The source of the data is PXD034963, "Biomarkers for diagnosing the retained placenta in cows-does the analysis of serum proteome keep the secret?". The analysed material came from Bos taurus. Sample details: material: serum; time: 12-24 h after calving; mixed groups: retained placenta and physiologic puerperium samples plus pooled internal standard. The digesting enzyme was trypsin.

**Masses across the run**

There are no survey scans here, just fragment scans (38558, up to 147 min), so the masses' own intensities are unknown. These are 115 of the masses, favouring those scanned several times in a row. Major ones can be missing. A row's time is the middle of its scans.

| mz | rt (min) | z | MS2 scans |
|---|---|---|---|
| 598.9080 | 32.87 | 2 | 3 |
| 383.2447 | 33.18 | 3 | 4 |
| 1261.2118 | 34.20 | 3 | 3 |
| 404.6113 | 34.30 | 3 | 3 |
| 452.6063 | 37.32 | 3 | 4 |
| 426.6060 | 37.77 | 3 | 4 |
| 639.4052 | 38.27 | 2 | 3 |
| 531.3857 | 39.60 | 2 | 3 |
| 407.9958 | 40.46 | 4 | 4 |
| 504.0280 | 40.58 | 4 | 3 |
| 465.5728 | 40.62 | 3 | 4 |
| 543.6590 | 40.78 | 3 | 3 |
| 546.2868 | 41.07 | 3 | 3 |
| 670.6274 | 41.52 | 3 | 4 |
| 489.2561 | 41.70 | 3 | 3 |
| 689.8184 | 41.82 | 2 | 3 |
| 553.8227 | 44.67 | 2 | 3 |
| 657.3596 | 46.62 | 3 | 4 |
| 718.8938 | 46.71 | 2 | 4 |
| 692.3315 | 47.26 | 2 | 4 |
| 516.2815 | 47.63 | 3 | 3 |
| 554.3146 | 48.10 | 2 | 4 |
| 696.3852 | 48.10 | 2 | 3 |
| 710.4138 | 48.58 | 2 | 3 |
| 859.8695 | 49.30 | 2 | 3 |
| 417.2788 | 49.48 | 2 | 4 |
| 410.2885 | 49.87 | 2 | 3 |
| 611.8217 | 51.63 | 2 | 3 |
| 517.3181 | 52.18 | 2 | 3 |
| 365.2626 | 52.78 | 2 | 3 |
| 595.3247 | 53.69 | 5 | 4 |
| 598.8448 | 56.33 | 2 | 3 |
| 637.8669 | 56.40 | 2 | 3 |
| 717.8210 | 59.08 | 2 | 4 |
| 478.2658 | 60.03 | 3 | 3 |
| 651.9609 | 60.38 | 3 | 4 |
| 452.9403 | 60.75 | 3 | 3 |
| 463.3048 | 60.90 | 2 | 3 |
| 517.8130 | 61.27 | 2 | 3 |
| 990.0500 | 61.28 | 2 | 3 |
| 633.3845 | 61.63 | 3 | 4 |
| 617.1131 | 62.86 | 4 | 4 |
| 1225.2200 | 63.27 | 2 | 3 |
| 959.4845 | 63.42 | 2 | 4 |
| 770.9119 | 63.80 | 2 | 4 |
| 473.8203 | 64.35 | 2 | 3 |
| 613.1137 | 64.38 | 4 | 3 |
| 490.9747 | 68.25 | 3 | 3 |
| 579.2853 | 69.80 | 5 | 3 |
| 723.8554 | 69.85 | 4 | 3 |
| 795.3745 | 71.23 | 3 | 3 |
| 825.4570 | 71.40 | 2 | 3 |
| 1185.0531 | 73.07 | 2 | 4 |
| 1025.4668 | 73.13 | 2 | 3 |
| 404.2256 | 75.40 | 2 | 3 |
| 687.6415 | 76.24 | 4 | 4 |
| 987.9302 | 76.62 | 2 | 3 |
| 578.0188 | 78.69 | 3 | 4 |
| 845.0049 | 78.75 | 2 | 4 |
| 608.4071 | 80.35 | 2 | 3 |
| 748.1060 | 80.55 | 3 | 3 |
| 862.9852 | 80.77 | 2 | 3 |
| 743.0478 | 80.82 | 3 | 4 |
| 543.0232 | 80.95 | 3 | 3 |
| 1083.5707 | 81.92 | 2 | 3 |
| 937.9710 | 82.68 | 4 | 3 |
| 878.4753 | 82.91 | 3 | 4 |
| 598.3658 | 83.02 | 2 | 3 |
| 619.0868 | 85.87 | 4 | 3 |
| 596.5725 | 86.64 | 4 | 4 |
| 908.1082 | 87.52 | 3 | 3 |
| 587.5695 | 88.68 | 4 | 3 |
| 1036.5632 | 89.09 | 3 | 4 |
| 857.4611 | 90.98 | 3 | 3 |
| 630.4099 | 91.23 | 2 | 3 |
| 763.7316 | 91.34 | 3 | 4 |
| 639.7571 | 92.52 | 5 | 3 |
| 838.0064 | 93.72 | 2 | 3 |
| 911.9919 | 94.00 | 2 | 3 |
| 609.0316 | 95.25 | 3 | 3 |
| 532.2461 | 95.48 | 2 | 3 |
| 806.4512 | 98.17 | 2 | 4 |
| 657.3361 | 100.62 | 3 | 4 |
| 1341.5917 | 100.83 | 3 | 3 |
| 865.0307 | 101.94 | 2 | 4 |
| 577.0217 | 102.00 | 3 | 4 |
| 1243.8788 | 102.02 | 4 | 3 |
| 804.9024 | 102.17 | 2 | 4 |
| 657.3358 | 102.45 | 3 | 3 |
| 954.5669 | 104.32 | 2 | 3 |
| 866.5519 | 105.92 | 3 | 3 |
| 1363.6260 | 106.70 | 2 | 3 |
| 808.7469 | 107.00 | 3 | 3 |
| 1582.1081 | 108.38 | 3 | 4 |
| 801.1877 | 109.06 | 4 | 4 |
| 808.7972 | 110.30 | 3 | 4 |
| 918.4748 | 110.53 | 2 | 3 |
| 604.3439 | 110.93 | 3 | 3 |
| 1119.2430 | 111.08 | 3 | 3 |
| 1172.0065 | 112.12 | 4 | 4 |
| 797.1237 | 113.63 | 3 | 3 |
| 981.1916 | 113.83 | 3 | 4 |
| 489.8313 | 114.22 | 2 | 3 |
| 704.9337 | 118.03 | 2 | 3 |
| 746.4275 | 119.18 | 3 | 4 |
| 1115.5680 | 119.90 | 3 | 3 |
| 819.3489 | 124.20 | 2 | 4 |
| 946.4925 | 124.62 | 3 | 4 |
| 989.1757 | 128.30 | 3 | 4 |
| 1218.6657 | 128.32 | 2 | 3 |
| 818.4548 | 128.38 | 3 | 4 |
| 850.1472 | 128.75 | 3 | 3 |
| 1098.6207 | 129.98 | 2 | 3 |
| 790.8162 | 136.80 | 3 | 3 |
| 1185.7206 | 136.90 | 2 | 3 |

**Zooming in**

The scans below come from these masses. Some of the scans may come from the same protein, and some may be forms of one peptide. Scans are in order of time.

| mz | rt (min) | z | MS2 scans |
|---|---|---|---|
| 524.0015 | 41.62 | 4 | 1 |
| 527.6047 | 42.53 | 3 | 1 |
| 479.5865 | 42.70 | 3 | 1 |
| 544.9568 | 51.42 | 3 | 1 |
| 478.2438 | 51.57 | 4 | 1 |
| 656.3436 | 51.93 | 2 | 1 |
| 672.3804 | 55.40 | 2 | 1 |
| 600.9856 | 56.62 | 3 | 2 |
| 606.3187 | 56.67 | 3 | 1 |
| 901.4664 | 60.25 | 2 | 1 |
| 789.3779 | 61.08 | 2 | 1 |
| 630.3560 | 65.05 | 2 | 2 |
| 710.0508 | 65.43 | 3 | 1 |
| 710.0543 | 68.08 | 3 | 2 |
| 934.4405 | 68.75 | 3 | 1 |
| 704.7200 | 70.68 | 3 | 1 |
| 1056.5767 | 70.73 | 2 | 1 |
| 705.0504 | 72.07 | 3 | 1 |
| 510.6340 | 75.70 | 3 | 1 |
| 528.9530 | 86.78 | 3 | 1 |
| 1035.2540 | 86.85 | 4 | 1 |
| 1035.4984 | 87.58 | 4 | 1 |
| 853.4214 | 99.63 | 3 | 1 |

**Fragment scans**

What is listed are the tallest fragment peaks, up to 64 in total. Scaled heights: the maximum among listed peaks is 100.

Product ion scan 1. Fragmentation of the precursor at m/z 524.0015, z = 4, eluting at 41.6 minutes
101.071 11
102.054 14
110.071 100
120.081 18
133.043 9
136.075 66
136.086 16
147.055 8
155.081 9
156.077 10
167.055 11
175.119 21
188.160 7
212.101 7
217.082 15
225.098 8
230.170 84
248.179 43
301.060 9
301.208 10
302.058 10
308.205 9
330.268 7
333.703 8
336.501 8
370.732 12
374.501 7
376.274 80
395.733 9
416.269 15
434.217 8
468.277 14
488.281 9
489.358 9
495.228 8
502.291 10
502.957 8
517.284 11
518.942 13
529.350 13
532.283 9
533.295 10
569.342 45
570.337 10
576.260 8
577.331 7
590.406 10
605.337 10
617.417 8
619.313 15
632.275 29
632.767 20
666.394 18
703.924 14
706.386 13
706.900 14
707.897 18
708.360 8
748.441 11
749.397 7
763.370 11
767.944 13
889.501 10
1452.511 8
Peaks accounted for: 175.119 is y1 +R, 569.342 is y5, 666.394 is y6 +P, 333.703 is y6++, 468.277 is b2 +[TMT6plex]-TH, 605.337 is b3 +H, 495.228 is b6++ +HSC[Carbamidomethyl], 632.275 is b8++ +C[Carbamidomethyl]N, 110.071 is immonium H, 133.043 is immonium C(cam), 136.075 is immonium Y, 230.170 is whole tag
Candidate: [TMT6plex]-THHHSC[Carbamidomethyl]C[Carbamidomethyl]NYPPSPLR selected as M+1 (almost certain)

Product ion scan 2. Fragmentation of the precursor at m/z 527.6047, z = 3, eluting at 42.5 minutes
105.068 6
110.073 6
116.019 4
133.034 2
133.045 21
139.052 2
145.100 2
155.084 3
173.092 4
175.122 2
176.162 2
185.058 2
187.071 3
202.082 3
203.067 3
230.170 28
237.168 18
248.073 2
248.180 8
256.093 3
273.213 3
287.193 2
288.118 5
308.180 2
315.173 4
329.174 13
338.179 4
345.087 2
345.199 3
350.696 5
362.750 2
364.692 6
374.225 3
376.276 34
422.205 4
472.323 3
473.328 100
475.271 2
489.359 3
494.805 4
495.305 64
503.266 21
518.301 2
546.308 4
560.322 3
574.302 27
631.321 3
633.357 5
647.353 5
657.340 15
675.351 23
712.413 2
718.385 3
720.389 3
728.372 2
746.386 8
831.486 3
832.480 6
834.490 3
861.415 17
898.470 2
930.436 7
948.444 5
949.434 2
Peaks accounted for: 376.276 is y1 +K[TMT6plex], 473.328 is y2 +P, 237.168 is y2++, 633.357 is y3 +C[Carbamidomethyl], 720.389 is y4 +S, 287.193 is b1 +[TMT6plex]-G, 374.225 is b2 +S, 503.266 is b3 +E, 574.302 is b4 +A, 675.351 is b5 +T, 746.386 is b6 +A, 861.415 is b7 +D, 948.444 is b8 +S, 657.340 is b5-H2O, 728.372 is b6-H2O, 930.436 is b8-H2O, 475.271 is a3, 546.308 is a4, 647.353 is a5, 173.092 is internal-AT, 187.071 is internal-AD, 203.067 is internal-DS, 288.118 is internal-SEA, 230.170 is whole tag
Candidate: [TMT6plex]-GSEATADSC[Carbamidomethyl]PK[TMT6plex] (almost certain)

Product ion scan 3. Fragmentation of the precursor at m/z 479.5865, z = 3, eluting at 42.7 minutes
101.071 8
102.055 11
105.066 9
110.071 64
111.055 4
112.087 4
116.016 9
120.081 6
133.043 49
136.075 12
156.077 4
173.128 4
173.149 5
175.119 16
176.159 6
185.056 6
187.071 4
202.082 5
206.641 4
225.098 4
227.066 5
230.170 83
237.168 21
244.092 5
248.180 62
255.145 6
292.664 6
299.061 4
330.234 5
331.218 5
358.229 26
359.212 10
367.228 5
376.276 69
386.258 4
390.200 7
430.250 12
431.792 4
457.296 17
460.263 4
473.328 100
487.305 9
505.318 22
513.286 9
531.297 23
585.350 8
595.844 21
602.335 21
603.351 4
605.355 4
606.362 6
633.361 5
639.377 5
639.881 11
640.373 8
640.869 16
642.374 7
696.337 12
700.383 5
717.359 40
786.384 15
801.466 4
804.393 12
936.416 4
Relative to scan 2, this peptide measures about 144.05 Da lighter. The peaks in common include scan 2's y1, y2, y2++ and y3. Shifted by that mass: that scan's b3 to 359.212 (b1 here), b4 to 430.250 (b2 here), b5 to 531.297 (b3 here), b6 to 602.335 (b4 here), b7 to 717.359 (b5 here).
Peaks accounted for: 376.276 is y1 +K[TMT6plex], 473.328 is y2 +P, 237.168 is y2++, 633.361 is y3 +C[Carbamidomethyl], 359.212 is b1 +[TMT6plex]-E, 430.250 is b2 +A, 531.297 is b3 +T, 602.335 is b4 +A, 717.359 is b5 +D, 804.393 is b6 +S, 513.286 is b3-H2O, 786.384 is b6-H2O, 331.218 is a1, 102.055 is immonium E, 133.043 is immonium C(cam), 230.170 is whole tag
Candidate: [TMT6plex]-EATADSC[Carbamidomethyl]PK[TMT6plex] (almost certain)

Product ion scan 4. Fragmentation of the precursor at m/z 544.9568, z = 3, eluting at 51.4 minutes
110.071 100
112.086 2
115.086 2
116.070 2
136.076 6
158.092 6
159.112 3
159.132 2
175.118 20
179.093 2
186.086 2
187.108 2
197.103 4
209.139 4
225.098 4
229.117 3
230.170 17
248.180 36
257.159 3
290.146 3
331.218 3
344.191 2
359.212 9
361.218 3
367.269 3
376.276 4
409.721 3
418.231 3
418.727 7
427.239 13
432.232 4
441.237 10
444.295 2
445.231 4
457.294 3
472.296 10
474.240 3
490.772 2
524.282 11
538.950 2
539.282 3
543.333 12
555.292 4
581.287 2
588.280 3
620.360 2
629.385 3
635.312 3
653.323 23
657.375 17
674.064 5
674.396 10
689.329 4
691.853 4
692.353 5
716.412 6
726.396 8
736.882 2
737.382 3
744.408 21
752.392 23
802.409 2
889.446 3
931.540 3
Peaks accounted for: 175.118 is y1 +R, 361.218 is y3 +SV, 524.282 is y4 +Y, 653.323 is y5 +E, 752.392 is y6 +V, 889.446 is y7 +H, 445.231 is y7++, 581.287 is y10++ +ANS, 359.212 is b1 +[TMT6plex]-E, 472.296 is b2 +I, 543.333 is b3 +A, 657.375 is b4 +N, 744.408 is b5 +S, 441.237 is b6++ +H, 490.772 is b7++ +V, 555.292 is b8++ +E, 158.092 is y1-NH3, 257.159 is y2-NH3, 344.191 is y3-NH3, 635.312 is y5-H2O, 726.396 is b5-H2O, 432.232 is b6-H2O++, 331.218 is a1, 629.385 is a4, 716.412 is a5, 538.950 is parent-H2O+++, 539.282 is parent-NH3+++, 159.112 is internal-SV-CO, 186.086 is internal-AN, 187.108 is internal-SV, 197.103 is internal-SH-CO, 225.098 is internal-SH, 229.117 is internal-VE, 110.071 is immonium H, 112.086 is immonium R-NH3, 136.076 is immonium Y, 230.170 is whole tag
Candidate: [TMT6plex]-EIANSHVEYSVR (almost certain)

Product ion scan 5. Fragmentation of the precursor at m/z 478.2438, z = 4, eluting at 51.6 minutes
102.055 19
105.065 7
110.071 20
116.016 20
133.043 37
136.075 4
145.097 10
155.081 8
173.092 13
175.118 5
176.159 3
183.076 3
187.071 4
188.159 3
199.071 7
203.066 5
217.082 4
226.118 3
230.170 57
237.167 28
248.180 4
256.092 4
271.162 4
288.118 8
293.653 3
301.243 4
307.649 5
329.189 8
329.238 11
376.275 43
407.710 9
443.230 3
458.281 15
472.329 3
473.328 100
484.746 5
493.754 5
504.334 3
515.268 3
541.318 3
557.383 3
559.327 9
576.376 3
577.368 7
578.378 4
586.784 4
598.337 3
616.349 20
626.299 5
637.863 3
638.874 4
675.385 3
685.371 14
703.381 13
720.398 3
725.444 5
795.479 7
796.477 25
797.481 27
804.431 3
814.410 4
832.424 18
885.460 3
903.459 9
Compared with scan 2, the neutral mass is about 329.15 Da heavier. Shared peaks include scan 2's y1, y2 and y2++. Moved by the same mass: scan 2's b1 to 616.349 (b4 here), b2 to 703.381 (b5 here), b3 to 832.424 (b6 here), b4 to 903.459 (b7 here).
Peaks accounted for: 376.275 is y1 +K[TMT6plex], 473.328 is y2 +P, 237.167 is y2++, 329.238 is b1 +[TMT6plex]-V, 458.281 is b2 +E, 559.327 is b3 +T, 616.349 is b4 +G, 703.381 is b5 +S, 832.424 is b6 +E, 903.459 is b7 +A, 541.318 is b3-H2O, 598.337 is b4-H2O, 685.371 is b5-H2O, 814.410 is b6-H2O, 301.243 is a1, 675.385 is a5, 804.431 is a6, 145.097 is internal-AT-CO, 155.081 is internal-AT-H2O, 173.092 is internal-AT, 187.071 is internal-AD, 199.071 is internal-SE-H2O, 203.066 is internal-DS, 217.082 is internal-SE, 288.118 is internal-ETG, 102.055 is immonium E, 133.043 is immonium C(cam), 230.170 is whole tag
Candidate: [TMT6plex]-VETGSEATADSC[Carbamidomethyl]PK[TMT6plex] (almost certain)

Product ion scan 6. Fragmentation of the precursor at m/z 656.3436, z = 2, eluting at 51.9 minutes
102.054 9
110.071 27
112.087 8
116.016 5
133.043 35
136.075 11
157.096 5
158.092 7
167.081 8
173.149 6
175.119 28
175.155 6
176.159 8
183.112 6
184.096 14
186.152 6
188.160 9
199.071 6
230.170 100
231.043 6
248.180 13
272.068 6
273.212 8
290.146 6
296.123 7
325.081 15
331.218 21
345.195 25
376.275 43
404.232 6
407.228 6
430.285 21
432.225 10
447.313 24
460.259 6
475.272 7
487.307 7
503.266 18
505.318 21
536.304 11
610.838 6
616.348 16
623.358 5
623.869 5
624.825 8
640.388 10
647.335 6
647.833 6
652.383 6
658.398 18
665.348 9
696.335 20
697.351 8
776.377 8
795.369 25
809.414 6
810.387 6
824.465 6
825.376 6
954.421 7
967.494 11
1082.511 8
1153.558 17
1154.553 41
Peaks accounted for: 376.275 is y1 +K[TMT6plex], 536.304 is y2 +C[Carbamidomethyl], 696.335 is y3 +C[Carbamidomethyl], 809.414 is y4 +L, 967.494 is y6 +SA, 345.195 is b1 +[TMT6plex]-D, 432.225 is b2 +S, 503.266 is b3 +A, 616.348 is b4 +L, 776.377 is b5 +C[Carbamidomethyl], 404.232 is a2, 475.272 is a3, 647.335 is parent-H2O++, 647.833 is parent-NH3++, 133.043 is immonium C(cam), 230.170 is whole tag
Candidate: [TMT6plex]-DSALC[Carbamidomethyl]C[Carbamidomethyl]K[TMT6plex] (almost certain)

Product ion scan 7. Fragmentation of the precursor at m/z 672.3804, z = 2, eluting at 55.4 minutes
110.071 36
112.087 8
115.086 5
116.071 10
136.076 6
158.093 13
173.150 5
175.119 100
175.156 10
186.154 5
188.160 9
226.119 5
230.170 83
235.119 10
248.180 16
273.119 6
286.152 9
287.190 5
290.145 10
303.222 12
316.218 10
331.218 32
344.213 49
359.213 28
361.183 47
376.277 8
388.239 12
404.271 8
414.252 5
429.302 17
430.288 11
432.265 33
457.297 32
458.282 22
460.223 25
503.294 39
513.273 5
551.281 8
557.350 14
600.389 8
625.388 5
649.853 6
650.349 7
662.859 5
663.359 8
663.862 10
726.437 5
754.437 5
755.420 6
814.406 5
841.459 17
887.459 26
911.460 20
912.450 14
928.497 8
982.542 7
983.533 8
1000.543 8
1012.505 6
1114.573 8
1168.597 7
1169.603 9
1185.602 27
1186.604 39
Peaks accounted for: 175.119 is y1 +R, 503.294 is y4 +SIQ, 887.459 is y8, 1000.543 is y9 +L, 344.213 is b1 +[TMT6plex]-N, 457.297 is b2 +L, 625.388 is b4 +PA, 726.437 is b5 +T, 841.459 is b6 +D, 928.497 is b7 +S, 158.093 is y1-NH3, 286.152 is y2-NH3, 911.460 is b7-NH3, 316.218 is a1, 429.302 is a2, 663.862 is parent-NH3++, 112.087 is immonium R-NH3, 230.170 is whole tag
Candidate: [TMT6plex]-NLPATDSIQR (almost certain)

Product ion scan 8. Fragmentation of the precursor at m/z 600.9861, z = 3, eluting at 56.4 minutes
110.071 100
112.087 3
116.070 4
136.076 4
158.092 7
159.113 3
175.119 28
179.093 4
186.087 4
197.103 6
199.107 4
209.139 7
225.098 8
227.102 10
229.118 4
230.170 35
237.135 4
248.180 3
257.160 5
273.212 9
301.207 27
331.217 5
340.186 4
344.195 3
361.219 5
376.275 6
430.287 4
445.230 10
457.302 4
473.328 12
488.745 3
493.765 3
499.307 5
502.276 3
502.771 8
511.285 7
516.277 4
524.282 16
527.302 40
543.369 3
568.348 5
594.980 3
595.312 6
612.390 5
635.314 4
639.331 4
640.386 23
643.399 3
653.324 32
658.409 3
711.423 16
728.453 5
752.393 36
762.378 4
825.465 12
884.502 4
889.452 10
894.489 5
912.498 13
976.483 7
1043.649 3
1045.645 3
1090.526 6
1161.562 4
Compared with scan 4, the neutral mass is about 168.09 Da heavier. Shared peaks include scan 4's y1, y3, y4, y5, y6, y7 and y7++. Moved by the same mass: that scan's b1 to 527.302 (b3 here), b2 to 640.386 (b4 here), b3 to 711.423 (b5 here), b4 to 825.465 (b6 here), b5 to 912.498 (b7 here).
Peaks accounted for: 175.119 is y1 +R, 361.219 is y3 +SV, 524.282 is y4 +Y, 653.324 is y5 +E, 752.393 is y6 +V, 889.452 is y7 +H, 445.230 is y7++, 976.483 is y8 +S, 488.745 is y8++, 1090.526 is y9 +N, 1161.562 is y10 +A, 301.207 is b1 +[TMT6plex]-A, 527.302 is b3 +PE, 640.386 is b4 +I, 711.423 is b5 +A, 825.465 is b6 +N, 912.498 is b7 +S, 639.331 is b10++ +HVE, 158.092 is y1-NH3, 257.160 is y2-NH3, 344.195 is y3-NH3, 635.314 is y5-H2O, 894.489 is b7-H2O, 516.277 is b8-H2O++, 273.212 is a1, 499.307 is a3, 612.390 is a4, 884.502 is a7, 594.980 is parent-H2O+++, 595.312 is parent-NH3+++, 186.087 is internal-AN, 197.103 is internal-SH-CO, 199.107 is internal-PE-CO, 209.139 is internal-HV-CO, 225.098 is internal-SH, 227.102 is internal-PE, 229.118 is internal-VE, 237.135 is internal-HV, 340.186 is internal-PEI, 110.071 is immonium H, 112.087 is immonium R-NH3, 136.076 is immonium Y, 230.170 is whole tag
Candidate: [TMT6plex]-APEIANSHVEYSVR (almost certain)

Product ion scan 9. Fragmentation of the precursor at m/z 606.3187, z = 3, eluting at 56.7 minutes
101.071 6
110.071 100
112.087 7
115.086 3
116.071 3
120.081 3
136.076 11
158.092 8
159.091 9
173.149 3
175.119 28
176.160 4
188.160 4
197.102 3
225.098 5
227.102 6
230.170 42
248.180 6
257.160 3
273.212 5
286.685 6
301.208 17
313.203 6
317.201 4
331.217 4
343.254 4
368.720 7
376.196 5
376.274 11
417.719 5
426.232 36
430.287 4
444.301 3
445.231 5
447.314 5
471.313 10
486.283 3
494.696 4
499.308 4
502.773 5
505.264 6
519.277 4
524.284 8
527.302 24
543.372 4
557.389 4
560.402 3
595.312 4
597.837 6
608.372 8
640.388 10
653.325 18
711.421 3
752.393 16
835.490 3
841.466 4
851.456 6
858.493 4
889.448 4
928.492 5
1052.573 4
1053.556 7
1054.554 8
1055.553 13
Peaks accounted for: none made
Candidate: no reliable match

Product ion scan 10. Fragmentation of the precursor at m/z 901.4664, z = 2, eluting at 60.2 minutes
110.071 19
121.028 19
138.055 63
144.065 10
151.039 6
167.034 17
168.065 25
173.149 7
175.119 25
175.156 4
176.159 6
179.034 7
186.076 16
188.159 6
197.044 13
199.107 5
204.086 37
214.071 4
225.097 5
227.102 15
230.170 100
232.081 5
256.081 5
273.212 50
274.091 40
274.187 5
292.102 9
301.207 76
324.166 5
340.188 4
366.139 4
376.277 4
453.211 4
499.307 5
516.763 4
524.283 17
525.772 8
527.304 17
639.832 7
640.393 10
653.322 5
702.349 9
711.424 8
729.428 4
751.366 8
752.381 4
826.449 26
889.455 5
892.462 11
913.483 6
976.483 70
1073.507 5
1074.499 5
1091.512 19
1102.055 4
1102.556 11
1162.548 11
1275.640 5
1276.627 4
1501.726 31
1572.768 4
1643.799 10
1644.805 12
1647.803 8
Compared with scan 8, the neutral mass is about 0.98 Da heavier. Recurring here: that scan's b3, b4, b5, y1, y4, y5, y7 and y8. Moved by the same mass, divided by the ion's charge: that scan's b6 to 826.449, b7 to 913.483, b10++ to 639.832, y9 to 1091.512, y10 to 1162.548.
Peaks accounted for: 175.119 is y1 +R, 274.187 is y2 +V, 524.283 is y4 +YS, 653.322 is y5 +E, 889.455 is y7 +HV, 976.483 is y8 +S, 1091.512 is y9 +N[Deamidated], 1162.548 is y10 +A, 1275.640 is y11 +I, 1501.726 is y13 +PE, 751.366 is y13++, 301.207 is b1 +[TMT6plex]-A, 527.304 is b3 +PE, 640.393 is b4 +I, 711.424 is b5 +A, 826.449 is b6 +N[Deamidated], 913.483 is b7 +S, 525.772 is b8++ +H, 639.832 is b10++ +VE, 1073.507 is y9-H2O, 516.763 is b8-H2O++, 273.212 is a1, 499.307 is a3, 892.462 is parent-H2O++, 199.107 is internal-PE-CO, 225.097 is internal-SH, 227.102 is internal-PE, 324.166 is internal-SHV, 340.188 is internal-PEI, 453.211 is internal-SHVE, 110.071 is immonium H, 230.170 is whole tag
Candidate: [TMT6plex]-APEIAN[Deamidated]SHVEYSVR (almost certain)

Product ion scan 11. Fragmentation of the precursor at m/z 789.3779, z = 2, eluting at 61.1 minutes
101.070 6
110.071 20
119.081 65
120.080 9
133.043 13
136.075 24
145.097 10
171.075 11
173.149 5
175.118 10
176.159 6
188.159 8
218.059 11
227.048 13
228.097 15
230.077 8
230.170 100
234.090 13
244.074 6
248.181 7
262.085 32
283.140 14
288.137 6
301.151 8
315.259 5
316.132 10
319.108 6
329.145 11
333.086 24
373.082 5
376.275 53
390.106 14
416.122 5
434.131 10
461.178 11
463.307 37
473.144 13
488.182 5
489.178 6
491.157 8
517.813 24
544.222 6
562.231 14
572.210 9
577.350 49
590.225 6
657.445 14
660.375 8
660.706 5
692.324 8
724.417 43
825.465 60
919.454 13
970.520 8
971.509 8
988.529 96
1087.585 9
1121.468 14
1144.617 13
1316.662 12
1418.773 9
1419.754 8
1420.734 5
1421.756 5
Peaks accounted for: 376.275 is y1 +K[TMT6plex], 463.307 is y2 +S, 577.350 is y3 +N, 724.417 is y4 +F, 825.465 is y5 +T, 988.529 is y6 +Y, 1144.617 is y8 +GV, 1316.662 is y10 +GD, 262.085 is b2 +TC[Carbamidomethyl], 319.108 is b3 +G, 434.131 is b4 +D, 491.157 is b5 +G, 590.225 is b6 +V, 970.520 is y6-H2O, 971.509 is y6-NH3, 244.074 is b2-H2O, 416.122 is b4-H2O, 473.144 is b5-H2O, 572.210 is b6-H2O, 234.090 is a2, 562.231 is a6, 218.059 is internal-C[Carbamidomethyl]G, 230.077 is internal-GDG, 329.145 is internal-GDGV, 333.086 is internal-C[Carbamidomethyl]GD, 390.106 is internal-C[Carbamidomethyl]GDG, 120.080 is immonium F, 133.043 is immonium C(cam), 136.075 is immonium Y, 230.170 is whole tag
Candidate: TC[Carbamidomethyl]GDGVYTFNSK[TMT6plex] (almost certain)

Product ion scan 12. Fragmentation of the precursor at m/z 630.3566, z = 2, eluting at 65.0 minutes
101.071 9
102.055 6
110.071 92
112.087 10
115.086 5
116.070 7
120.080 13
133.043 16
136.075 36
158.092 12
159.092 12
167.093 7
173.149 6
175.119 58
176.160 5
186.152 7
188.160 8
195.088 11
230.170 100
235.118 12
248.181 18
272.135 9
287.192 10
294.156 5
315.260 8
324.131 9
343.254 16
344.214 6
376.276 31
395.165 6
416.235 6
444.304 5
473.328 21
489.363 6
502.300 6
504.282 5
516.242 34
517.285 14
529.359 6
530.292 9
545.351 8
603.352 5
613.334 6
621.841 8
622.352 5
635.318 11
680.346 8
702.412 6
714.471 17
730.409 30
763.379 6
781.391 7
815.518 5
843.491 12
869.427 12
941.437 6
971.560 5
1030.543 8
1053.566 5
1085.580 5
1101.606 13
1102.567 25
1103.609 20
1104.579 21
Peaks accounted for: 175.119 is y1 +R, 287.192 is b1 +[TMT6plex]-G, 344.214 is b2 +G, 530.292 is b3 +W, 730.409 is b5 +TV, 843.491 is b6 +I, 971.560 is b7 +Q, 158.092 is y1-NH3, 272.135 is y2-NH3, 613.334 is b4-H2O, 502.300 is a3, 702.412 is a5, 621.841 is parent-NH3++, 101.071 is immonium Q, 112.087 is immonium R-NH3, 159.092 is immonium W, 230.170 is whole tag
Candidate: [TMT6plex]-GGWTVIQNR (almost certain)

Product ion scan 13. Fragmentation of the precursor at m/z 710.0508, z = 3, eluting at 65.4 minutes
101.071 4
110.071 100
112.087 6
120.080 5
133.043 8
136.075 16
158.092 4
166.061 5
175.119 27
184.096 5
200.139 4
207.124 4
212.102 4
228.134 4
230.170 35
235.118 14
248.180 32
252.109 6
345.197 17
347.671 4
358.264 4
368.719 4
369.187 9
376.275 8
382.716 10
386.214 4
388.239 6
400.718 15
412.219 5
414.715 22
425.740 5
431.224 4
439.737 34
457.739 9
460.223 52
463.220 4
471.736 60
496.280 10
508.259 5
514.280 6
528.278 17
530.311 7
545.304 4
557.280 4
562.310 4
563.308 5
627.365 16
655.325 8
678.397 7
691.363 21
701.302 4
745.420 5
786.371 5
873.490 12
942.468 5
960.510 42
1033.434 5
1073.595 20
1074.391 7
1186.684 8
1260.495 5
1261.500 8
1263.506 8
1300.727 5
Peaks accounted for: 175.119 is y1 +R, 745.420 is y6, 960.510 is y9 +SGA, 1073.595 is y10 +I, 1186.684 is y11 +L, 1300.727 is y12 +N, 563.308 is b3 +[TMT6plex]-M[Oxidation]VS, 691.363 is b4 +Q, 414.715 is b5++ +H, 942.468 is b6 +N, 471.736 is b6++, 528.278 is b7++ +L, 158.092 is y1-NH3, 627.365 is b4-CH4SO, 463.220 is b6-NH3++, 200.139 is internal-NL-CO, 228.134 is internal-NL, 252.109 is internal-HN, 101.071 is immonium Q, 110.071 is immonium H, 112.087 is immonium R-NH3, 230.170 is whole tag
Candidate: [TMT6plex]-M[Oxidation]VSQHNLISGATLINER (almost certain)

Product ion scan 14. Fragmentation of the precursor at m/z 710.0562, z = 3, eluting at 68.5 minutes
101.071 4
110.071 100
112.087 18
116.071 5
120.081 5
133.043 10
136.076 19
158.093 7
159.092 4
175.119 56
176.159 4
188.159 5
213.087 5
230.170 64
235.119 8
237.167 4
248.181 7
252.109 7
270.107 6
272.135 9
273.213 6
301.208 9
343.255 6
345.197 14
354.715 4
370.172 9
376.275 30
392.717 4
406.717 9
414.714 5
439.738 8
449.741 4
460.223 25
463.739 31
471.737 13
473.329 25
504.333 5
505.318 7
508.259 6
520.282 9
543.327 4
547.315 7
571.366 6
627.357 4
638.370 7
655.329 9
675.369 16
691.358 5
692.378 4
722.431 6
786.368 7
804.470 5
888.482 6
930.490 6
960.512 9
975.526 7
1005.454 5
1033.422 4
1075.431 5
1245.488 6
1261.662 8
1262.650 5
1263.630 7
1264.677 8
Peaks accounted for: 175.119 is y1 +R, 960.512 is y9, 547.315 is b3 +[TMT6plex]-MVS, 675.369 is b4 +Q, 414.714 is b5++ +H[Oxidation], 471.737 is b6++ +N, 158.093 is y1-NH3, 101.071 is immonium Q, 110.071 is immonium H, 112.087 is immonium R-NH3, 230.170 is whole tag
Candidate: [TMT6plex]-MVSQH[Oxidation]NLISGATLINER (less likely)

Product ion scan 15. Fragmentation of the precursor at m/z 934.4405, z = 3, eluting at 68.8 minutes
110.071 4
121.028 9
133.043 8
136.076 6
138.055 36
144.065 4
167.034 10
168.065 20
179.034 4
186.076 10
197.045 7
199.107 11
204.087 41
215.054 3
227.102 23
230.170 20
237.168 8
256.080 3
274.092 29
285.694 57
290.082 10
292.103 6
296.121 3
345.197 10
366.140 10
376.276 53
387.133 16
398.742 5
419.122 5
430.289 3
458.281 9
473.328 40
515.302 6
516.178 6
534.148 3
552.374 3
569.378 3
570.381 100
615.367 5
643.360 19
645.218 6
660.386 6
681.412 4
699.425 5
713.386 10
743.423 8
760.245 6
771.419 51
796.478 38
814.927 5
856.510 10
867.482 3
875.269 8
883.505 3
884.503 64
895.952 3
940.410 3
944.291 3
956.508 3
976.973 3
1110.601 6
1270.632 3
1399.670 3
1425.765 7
Peaks accounted for: 376.276 is y1 +K[TMT6plex], 473.328 is y2 +P, 237.168 is y2++, 570.381 is y3 +P, 285.694 is y3++, 699.425 is y4 +E, 796.478 is y5 +P, 398.742 is y5++, 956.508 is y6 +C[Carbamidomethyl], 345.197 is b1 +[TMT6plex]-D, 458.281 is b2 +I, 515.302 is b3 +G, 643.360 is b4 +Q, 771.419 is b5 +Q, 884.503 is b6 +L, 1110.601 is b8 +PE, 1270.632 is b9 +C[Carbamidomethyl], 1399.670 is b10 +E, 552.374 is y3-H2O, 681.412 is y4-H2O, 867.482 is b6-NH3, 430.289 is a2, 615.367 is a4, 743.423 is a5, 856.510 is a6, 199.107 is internal-PE-CO, 227.102 is internal-PE, 290.082 is internal-EC[Carbamidomethyl], 387.133 is internal-PEC[Carbamidomethyl], 419.122 is internal-EC[Carbamidomethyl]E, 516.178 is internal-PEC[Carbamidomethyl]E, 534.148 is internal-C[Carbamidomethyl]EED, 645.218 is internal-PEC[Carbamidomethyl]EE, 760.245 is internal-PEC[Carbamidomethyl]EED, 133.043 is immonium C(cam), 230.170 is whole tag
Candidate: [TMT6plex]-DIGQQLPEC[Carbamidomethyl]EEDDSC[Carbamidomethyl]PEPPK[TMT6plex] (almost certain)

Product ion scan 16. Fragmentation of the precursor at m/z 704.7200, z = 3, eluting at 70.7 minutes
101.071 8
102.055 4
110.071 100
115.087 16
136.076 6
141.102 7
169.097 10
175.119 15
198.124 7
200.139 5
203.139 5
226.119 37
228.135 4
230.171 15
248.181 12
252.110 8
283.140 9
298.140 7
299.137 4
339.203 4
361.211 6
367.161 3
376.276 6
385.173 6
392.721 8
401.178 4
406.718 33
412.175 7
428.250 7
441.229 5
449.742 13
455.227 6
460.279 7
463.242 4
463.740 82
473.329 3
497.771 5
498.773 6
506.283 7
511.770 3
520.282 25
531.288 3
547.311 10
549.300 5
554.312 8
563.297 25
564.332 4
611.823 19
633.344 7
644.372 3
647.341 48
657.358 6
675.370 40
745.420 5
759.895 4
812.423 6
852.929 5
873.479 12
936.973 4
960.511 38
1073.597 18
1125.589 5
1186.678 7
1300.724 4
Compared with scan 13, this peptide measures about 15.99 Da lighter. Shared peaks include that scan's y1, y6, y9, y10, y11 and y12. Shifted by that mass, divided by the ion's charge: scan 13's b3 to 547.311, b4 to 675.370, b5++ to 406.718, b6++ to 463.740, b7++ to 520.282.
Peaks accounted for: 175.119 is y1 +R, 531.288 is y4 +INE, 644.372 is y5 +L, 745.420 is y6 +T, 873.479 is y8 +GA, 960.511 is y9 +S, 1073.597 is y10 +I, 1186.678 is y11 +L, 1300.724 is y12 +N, 361.211 is b1 +[TMT6plex]-M, 460.279 is b2 +V, 547.311 is b3 +S, 675.370 is b4 +Q, 812.423 is b5 +H, 406.718 is b5++, 463.740 is b6++ +N, 520.282 is b7++ +L, 401.178 is y3-NH3, 657.358 is b4-H2O, 455.227 is b6-NH3++, 511.770 is b7-NH3++, 611.823 is b9-NH3++, 200.139 is internal-NL-CO, 228.135 is internal-NL, 252.110 is internal-HN, 428.250 is internal-NLIS, 101.071 is immonium Q, 102.055 is immonium E, 110.071 is immonium H, 230.171 is whole tag
Candidate: [TMT6plex]-MVSQHNLISGATLINER (almost certain)

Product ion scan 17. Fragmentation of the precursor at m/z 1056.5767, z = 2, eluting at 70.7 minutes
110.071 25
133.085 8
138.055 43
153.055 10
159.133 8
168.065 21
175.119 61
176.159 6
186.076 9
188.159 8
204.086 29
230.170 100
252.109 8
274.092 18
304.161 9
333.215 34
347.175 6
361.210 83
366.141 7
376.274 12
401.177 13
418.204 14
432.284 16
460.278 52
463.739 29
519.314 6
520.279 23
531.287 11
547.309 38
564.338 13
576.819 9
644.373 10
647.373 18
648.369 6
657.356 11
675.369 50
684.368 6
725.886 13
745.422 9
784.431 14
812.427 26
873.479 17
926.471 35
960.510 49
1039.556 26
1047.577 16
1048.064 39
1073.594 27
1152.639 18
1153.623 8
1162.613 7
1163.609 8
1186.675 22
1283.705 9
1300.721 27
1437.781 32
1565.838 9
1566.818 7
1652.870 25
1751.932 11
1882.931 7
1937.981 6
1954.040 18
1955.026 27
Same neutral mass as scan 16, in a different charge state and at about the same time. The peaks in common include that scan's y4, y5, y6, y8, y9, y10, y11 and y12.
Peaks accounted for: 175.119 is y1 +R, 304.161 is y2 +E, 418.204 is y3 +N, 531.287 is y4 +I, 644.373 is y5 +L, 745.422 is y6 +T, 873.479 is y8 +GA, 960.510 is y9 +S, 1073.594 is y10 +I, 1186.675 is y11 +L, 1300.721 is y12 +N, 1437.781 is y13 +H, 1565.838 is y14 +Q, 1652.870 is y15 +S, 1751.932 is y16 +V, 361.210 is b1 +[TMT6plex]-M, 460.278 is b2 +V, 547.309 is b3 +S, 675.369 is b4 +Q, 812.427 is b5 +H, 926.471 is b6 +N, 1039.556 is b7 +L, 1152.639 is b8 +I, 576.819 is b8++, 684.368 is b11++ +SGA, 401.177 is y3-NH3, 1283.705 is y12-NH3, 657.356 is b4-H2O, 725.886 is b12-H2O++, 333.215 is a1, 432.284 is a2, 519.314 is a3, 647.373 is a4, 784.431 is a5, 1047.577 is parent-H2O++, 1048.064 is parent-NH3++, 252.109 is internal-HN, 110.071 is immonium H, 230.170 is whole tag
Candidate: [TMT6plex]-MVSQHNLISGATLINER (almost certain)

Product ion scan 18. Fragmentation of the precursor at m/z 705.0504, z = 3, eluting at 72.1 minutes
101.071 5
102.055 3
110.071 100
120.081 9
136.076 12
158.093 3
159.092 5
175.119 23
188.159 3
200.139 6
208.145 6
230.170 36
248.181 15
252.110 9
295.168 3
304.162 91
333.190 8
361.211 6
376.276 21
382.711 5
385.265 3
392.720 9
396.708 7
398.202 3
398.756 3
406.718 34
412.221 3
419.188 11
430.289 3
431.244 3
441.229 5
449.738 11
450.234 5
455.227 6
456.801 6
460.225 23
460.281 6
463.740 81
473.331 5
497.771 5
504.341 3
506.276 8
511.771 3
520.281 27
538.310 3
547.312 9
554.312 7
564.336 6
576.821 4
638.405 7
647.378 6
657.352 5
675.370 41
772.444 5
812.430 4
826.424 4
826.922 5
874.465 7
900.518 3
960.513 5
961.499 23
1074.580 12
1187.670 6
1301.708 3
Relative to scan 17, the neutral mass is about 0.99 Da heavier. The peaks in common include that scan's b1, b2, b3, b4, b5, b8++, y1 and y2. Moved by the same mass: scan 17's y3 to 419.188, y8 to 874.465, y9 to 961.499, y10 to 1074.580, y11 to 1187.670.
Peaks accounted for: 175.119 is y1 +R, 304.162 is y2 +E, 419.188 is y3 +N[Deamidated], 874.465 is y8, 961.499 is y9 +S, 1074.580 is y10 +I, 1187.670 is y11 +L, 1301.708 is y12 +N, 361.211 is b1 +[TMT6plex]-M, 460.281 is b2 +V, 547.312 is b3 +S, 675.370 is b4 +Q, 812.430 is b5 +H, 406.718 is b5++, 463.740 is b6++ +N, 520.281 is b7++ +L, 576.821 is b8++ +I, 158.093 is y1-NH3, 398.202 is b5-NH3++, 455.227 is b6-NH3++, 511.771 is b7-NH3++, 647.378 is a4, 252.110 is internal-HN, 101.071 is immonium Q, 102.055 is immonium E, 110.071 is immonium H, 230.170 is whole tag
Candidate: [TMT6plex]-MVSQHNLISGATLIN[Deamidated]ER (almost certain)

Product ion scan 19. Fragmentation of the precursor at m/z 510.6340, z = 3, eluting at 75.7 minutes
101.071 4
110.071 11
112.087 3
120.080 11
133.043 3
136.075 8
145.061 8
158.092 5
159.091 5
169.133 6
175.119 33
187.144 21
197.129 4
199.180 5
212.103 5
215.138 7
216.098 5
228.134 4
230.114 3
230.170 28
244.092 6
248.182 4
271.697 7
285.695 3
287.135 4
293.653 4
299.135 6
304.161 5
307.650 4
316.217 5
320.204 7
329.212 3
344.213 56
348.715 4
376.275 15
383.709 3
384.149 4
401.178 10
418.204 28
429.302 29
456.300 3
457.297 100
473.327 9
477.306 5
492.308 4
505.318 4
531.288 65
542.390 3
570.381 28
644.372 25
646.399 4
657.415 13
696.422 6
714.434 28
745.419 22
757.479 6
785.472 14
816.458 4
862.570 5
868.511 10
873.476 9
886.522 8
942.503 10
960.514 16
Against scan 16, the neutral mass is about 582.26 Da lighter. Shared peaks include that scan's y1, y4, y5, y6, y8 and y9.
Peaks accounted for: 175.119 is y1 +R, 304.161 is y2 +E, 418.204 is y3 +N, 531.288 is y4 +I, 644.372 is y5 +L, 745.419 is y6 +T, 816.458 is y7 +A, 873.476 is y8 +G, 960.514 is y9 +S, 344.213 is b1 +[TMT6plex]-N, 457.297 is b2 +L, 570.381 is b3 +I, 657.415 is b4 +S, 714.434 is b5 +G, 785.472 is b6 +A, 886.522 is b7 +T, 158.092 is y1-NH3, 287.135 is y2-NH3, 401.178 is y3-NH3, 942.503 is y9-H2O, 696.422 is b5-H2O, 868.511 is b7-H2O, 316.217 is a1, 429.302 is a2, 542.390 is a3, 757.479 is a6, 145.061 is internal-SG, 187.144 is internal-TL-CO, 197.129 is internal-TL-H2O, 212.103 is internal-GAT-H2O, 215.138 is internal-TL, 216.098 is internal-SGA, 228.134 is internal-IN, 230.114 is internal-GAT, 244.092 is internal-NE, 112.087 is immonium R-NH3, 230.170 is whole tag
Candidate: [TMT6plex]-NLISGATLINER (almost certain)

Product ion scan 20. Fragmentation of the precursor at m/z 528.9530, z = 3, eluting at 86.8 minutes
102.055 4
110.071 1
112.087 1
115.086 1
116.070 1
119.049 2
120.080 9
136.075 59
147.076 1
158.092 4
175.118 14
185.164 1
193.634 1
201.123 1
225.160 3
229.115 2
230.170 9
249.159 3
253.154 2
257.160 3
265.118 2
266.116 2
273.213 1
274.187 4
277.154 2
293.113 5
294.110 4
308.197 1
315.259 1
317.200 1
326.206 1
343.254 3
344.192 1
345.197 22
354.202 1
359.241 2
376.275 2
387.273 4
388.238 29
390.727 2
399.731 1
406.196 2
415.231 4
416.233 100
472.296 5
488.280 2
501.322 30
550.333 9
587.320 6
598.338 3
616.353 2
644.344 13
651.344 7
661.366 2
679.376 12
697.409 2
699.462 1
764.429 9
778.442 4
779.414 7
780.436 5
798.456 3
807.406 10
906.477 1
Peaks accounted for: 175.118 is y1 +R, 274.187 is y2 +V, 387.273 is y3 +L, 550.333 is y4 +Y, 679.376 is y5 +E, 778.442 is y6 +V, 343.254 is b1 +[TMT6plex]-I, 472.296 is b2 +E, 587.320 is b3 +N[Deamidated], 644.344 is b4 +G, 807.406 is b5 +Y, 906.477 is b6 +V, 158.092 is y1-NH3, 257.160 is y2-NH3, 661.366 is y5-H2O, 315.259 is a1, 616.353 is a4, 779.414 is a5, 406.196 is internal-EYL, 102.055 is immonium E, 112.087 is immonium R-NH3, 136.075 is immonium Y, 230.170 is whole tag
Candidate: [TMT6plex]-IEN[Deamidated]GYVEYLVR (almost certain)

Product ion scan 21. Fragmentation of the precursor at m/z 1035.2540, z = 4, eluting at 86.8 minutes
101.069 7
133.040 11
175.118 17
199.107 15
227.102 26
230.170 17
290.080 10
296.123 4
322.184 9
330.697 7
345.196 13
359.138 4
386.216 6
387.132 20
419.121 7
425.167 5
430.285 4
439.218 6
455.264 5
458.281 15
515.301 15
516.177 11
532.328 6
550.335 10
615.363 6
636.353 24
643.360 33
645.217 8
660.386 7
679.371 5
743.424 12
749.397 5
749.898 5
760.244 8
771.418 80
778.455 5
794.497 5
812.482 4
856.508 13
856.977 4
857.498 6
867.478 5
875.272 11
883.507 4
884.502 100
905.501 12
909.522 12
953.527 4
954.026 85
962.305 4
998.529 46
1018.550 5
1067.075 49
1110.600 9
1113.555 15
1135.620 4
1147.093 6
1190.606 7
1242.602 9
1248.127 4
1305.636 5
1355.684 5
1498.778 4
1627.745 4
Compared with scan 20, the neutral mass is about 2553.15 Da heavier. Recurring here: scan 20's y1, y4, y5 and y6.
Peaks accounted for: 175.118 is y1 +R, 550.335 is y4 +YLV, 679.371 is y5 +E, 778.455 is y6 +V, 998.529 is y8 +GY, 1113.555 is y9 +N[Deamidated], 1242.602 is y10 +E, 1355.684 is y11 +I, 856.977 is y12++ +K[TMT6plex], 905.501 is y13++ +P, 954.026 is y14++ +P, 636.353 is y14+++, 1018.550 is y15++ +E, 1067.075 is y16++ +P, 1147.093 is y17++ +C[Carbamidomethyl], 1190.606 is y18++ +S, 1248.127 is y19++ +D, 1305.636 is y20++ +D, 1627.745 is y25++, 345.196 is b1 +[TMT6plex]-D, 458.281 is b2 +I, 515.301 is b3 +G, 643.360 is b4 +Q, 771.418 is b5 +Q, 884.502 is b6 +L, 1110.600 is b8 +PE, 532.328 is y4-H2O, 867.478 is b6-NH3, 430.285 is a2, 615.363 is a4, 743.424 is a5, 856.508 is a6, 199.107 is internal-PE-CO, 227.102 is internal-PE, 290.080 is internal-EC[Carbamidomethyl], 387.132 is internal-PEC[Carbamidomethyl], 419.121 is internal-EC[Carbamidomethyl]E, 516.177 is internal-PEC[Carbamidomethyl]E, 645.217 is internal-PEC[Carbamidomethyl]EE, 760.244 is internal-PEC[Carbamidomethyl]EED, 794.497 is internal-PPK[TMT6plex]IE, 909.522 is internal-PPK[TMT6plex]IEN[Deamidated], 230.170 is whole tag
Candidate: [TMT6plex]-DIGQQLPEC[Carbamidomethyl]EEDDSC[Carbamidomethyl]PEPPK[TMT6plex]IEN[Deamidated]GYVEYLVR (highly likely)

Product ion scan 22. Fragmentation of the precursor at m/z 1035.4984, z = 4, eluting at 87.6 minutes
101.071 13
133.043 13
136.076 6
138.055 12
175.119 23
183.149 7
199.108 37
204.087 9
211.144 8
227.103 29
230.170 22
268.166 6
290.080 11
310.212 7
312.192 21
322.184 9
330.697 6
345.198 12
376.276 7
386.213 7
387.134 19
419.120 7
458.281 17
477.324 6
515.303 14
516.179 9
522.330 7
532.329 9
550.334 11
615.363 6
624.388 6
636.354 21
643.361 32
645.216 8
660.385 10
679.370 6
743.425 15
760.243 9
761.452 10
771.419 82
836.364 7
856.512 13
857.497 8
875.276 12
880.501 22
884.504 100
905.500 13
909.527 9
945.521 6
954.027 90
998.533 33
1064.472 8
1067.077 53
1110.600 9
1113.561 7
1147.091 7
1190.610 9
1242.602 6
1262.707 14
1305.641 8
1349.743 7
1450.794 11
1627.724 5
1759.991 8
Peaks accounted for: 175.119 is y1 +R, 550.334 is y4 +YLV, 998.533 is y8, 1113.561 is y9 +N[Deamidated], 1242.602 is y10 +E, 905.500 is y13++ +PK[TMT6plex]I, 954.027 is y14++ +P, 636.354 is y14+++, 1067.077 is y16++ +PE, 1147.091 is y17++ +C[Carbamidomethyl], 1190.610 is y18++ +S, 1305.641 is y20++ +DD, 345.198 is b1 +[TMT6plex]-D, 458.281 is b2 +I, 515.303 is b3 +G, 643.361 is b4 +Q, 771.419 is b5 +Q, 884.504 is b6 +L, 1110.600 is b8 +PE, 945.521 is y14-NH3++, 615.363 is a4, 743.425 is a5, 856.512 is a6, 183.149 is internal-LP-CO, 199.108 is internal-PE-CO, 211.144 is internal-LP, 227.103 is internal-PE, 290.080 is internal-EC[Carbamidomethyl], 387.134 is internal-PEC[Carbamidomethyl], 516.179 is internal-PEC[Carbamidomethyl]E, 645.216 is internal-PEC[Carbamidomethyl]EE, 760.243 is internal-PEC[Carbamidomethyl]EED, 909.527 is internal-PPK[TMT6plex]IEN[Deamidated], 101.071 is immonium Q, 133.043 is immonium C(cam), 136.076 is immonium Y, 230.170 is whole tag
Candidate: [TMT6plex]-DIGQQLPEC[Carbamidomethyl]EEDDSC[Carbamidomethyl]PEPPK[TMT6plex]IEN[Deamidated]GYVEYLVR selected as M+1 (highly likely)

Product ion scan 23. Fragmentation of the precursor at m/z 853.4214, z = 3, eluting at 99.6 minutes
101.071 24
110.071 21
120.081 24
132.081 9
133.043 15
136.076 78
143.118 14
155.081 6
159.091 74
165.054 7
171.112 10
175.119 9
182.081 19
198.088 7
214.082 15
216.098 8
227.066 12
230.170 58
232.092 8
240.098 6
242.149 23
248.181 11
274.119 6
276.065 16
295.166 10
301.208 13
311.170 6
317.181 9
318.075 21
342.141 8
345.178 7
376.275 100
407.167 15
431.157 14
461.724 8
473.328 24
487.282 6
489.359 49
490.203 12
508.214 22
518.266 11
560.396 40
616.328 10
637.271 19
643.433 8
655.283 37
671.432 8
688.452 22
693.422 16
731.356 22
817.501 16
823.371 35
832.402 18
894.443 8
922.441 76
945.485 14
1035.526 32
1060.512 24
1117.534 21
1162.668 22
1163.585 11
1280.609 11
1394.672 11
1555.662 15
Peaks accounted for: 376.275 is y1 +K[TMT6plex], 489.359 is y2 +I, 560.396 is y3 +A, 688.452 is y4 +Q, 817.501 is y5 +E, 301.208 is b1 +[TMT6plex]-A, 487.282 is b2 +W, 616.328 is b3 +E, 731.356 is b4 +D, 832.402 is b5 +T, 945.485 is b6 +L, 1060.512 is b7 +D, 1117.534 is b8 +G, 1280.609 is b9 +Y, 1555.662 is b11 +C[Carbamidomethyl]D, 671.432 is y4-NH3, 276.065 is internal-C[Carbamidomethyl]D, 431.157 is internal-WED, 101.071 is immonium Q, 133.043 is immonium C(cam), 136.076 is immonium Y, 159.091 is immonium W, 230.170 is whole tag
Candidate: [TMT6plex]-AWEDTLDGYC[Carbamidomethyl]DWEQAIK[TMT6plex] (highly likely)

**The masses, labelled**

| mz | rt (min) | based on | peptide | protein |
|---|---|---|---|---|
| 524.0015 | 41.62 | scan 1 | [TMT6plex]-THHHSC[Carbamidomethyl]C[Carbamidomethyl]NYPPSPLR selected as M+1 | ECM1 |
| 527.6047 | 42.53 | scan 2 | [TMT6plex]-GSEATADSC[Carbamidomethyl]PK[TMT6plex] | HP |
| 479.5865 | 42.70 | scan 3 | [TMT6plex]-EATADSC[Carbamidomethyl]PK[TMT6plex] | HP |
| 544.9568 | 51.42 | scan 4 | [TMT6plex]-EIANSHVEYSVR | HP |
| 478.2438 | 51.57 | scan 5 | [TMT6plex]-VETGSEATADSC[Carbamidomethyl]PK[TMT6plex] | HP |
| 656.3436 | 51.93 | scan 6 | [TMT6plex]-DSALC[Carbamidomethyl]C[Carbamidomethyl]K[TMT6plex] | ECM1 |
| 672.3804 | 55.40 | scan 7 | [TMT6plex]-NLPATDSIQR | ECM1 |
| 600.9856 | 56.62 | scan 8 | [TMT6plex]-APEIANSHVEYSVR | HP |
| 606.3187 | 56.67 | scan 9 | unassigned | - |
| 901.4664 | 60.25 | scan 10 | [TMT6plex]-APEIAN[Deamidated]SHVEYSVR | HP |
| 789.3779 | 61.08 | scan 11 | TC[Carbamidomethyl]GDGVYTFNSK[TMT6plex] | HP |
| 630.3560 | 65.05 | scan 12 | [TMT6plex]-GGWTVIQNR | FGB |
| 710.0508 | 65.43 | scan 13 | [TMT6plex]-M[Oxidation]VSQHNLISGATLINER | HP |
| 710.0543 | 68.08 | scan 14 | [TMT6plex]-MVSQH[Oxidation]NLISGATLINER (only a guess) | HP, if the peptide is right |
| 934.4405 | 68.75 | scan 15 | [TMT6plex]-DIGQQLPEC[Carbamidomethyl]EEDDSC[Carbamidomethyl]PEPPK[TMT6plex] | HP |
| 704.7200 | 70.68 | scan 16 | [TMT6plex]-MVSQHNLISGATLINER | HP |
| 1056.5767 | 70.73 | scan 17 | [TMT6plex]-MVSQHNLISGATLINER | HP |
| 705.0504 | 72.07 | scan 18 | [TMT6plex]-MVSQHNLISGATLIN[Deamidated]ER | HP |
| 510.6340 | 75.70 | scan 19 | [TMT6plex]-NLISGATLINER | HP |
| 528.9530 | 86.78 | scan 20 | [TMT6plex]-IEN[Deamidated]GYVEYLVR | HP |
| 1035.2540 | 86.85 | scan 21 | [TMT6plex]-DIGQQLPEC[Carbamidomethyl]EEDDSC[Carbamidomethyl]PEPPK[TMT6plex]IEN[Deamidated]GYVEYLVR | HP |
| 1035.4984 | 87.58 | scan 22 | [TMT6plex]-DIGQQLPEC[Carbamidomethyl]EEDDSC[Carbamidomethyl]PEPPK[TMT6plex]IEN[Deamidated]GYVEYLVR selected as M+1 | HP |
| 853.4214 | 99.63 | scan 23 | [TMT6plex]-AWEDTLDGYC[Carbamidomethyl]DWEQAIK[TMT6plex] | ECM1 |

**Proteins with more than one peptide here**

- Scans 1, 6, 7 and 23: 4 peptides of Extracellular matrix protein 1 (ECM1, A0ABI0P3X9). These scans cover residues 358-367, 395-426 and 516-522 of its 574 residues.
- Scans 2, 3, 4, 5, 8, 10, 11, 13, 15, 16, 17, 18, 19, 20, 21 and 22: 11 peptides of Haptoglobin (HP, Q2TBU0). These scans cover residues 19-46, 73-103, 114-125 and 174-190 of its 401 residues. Scan 14 may belong here too.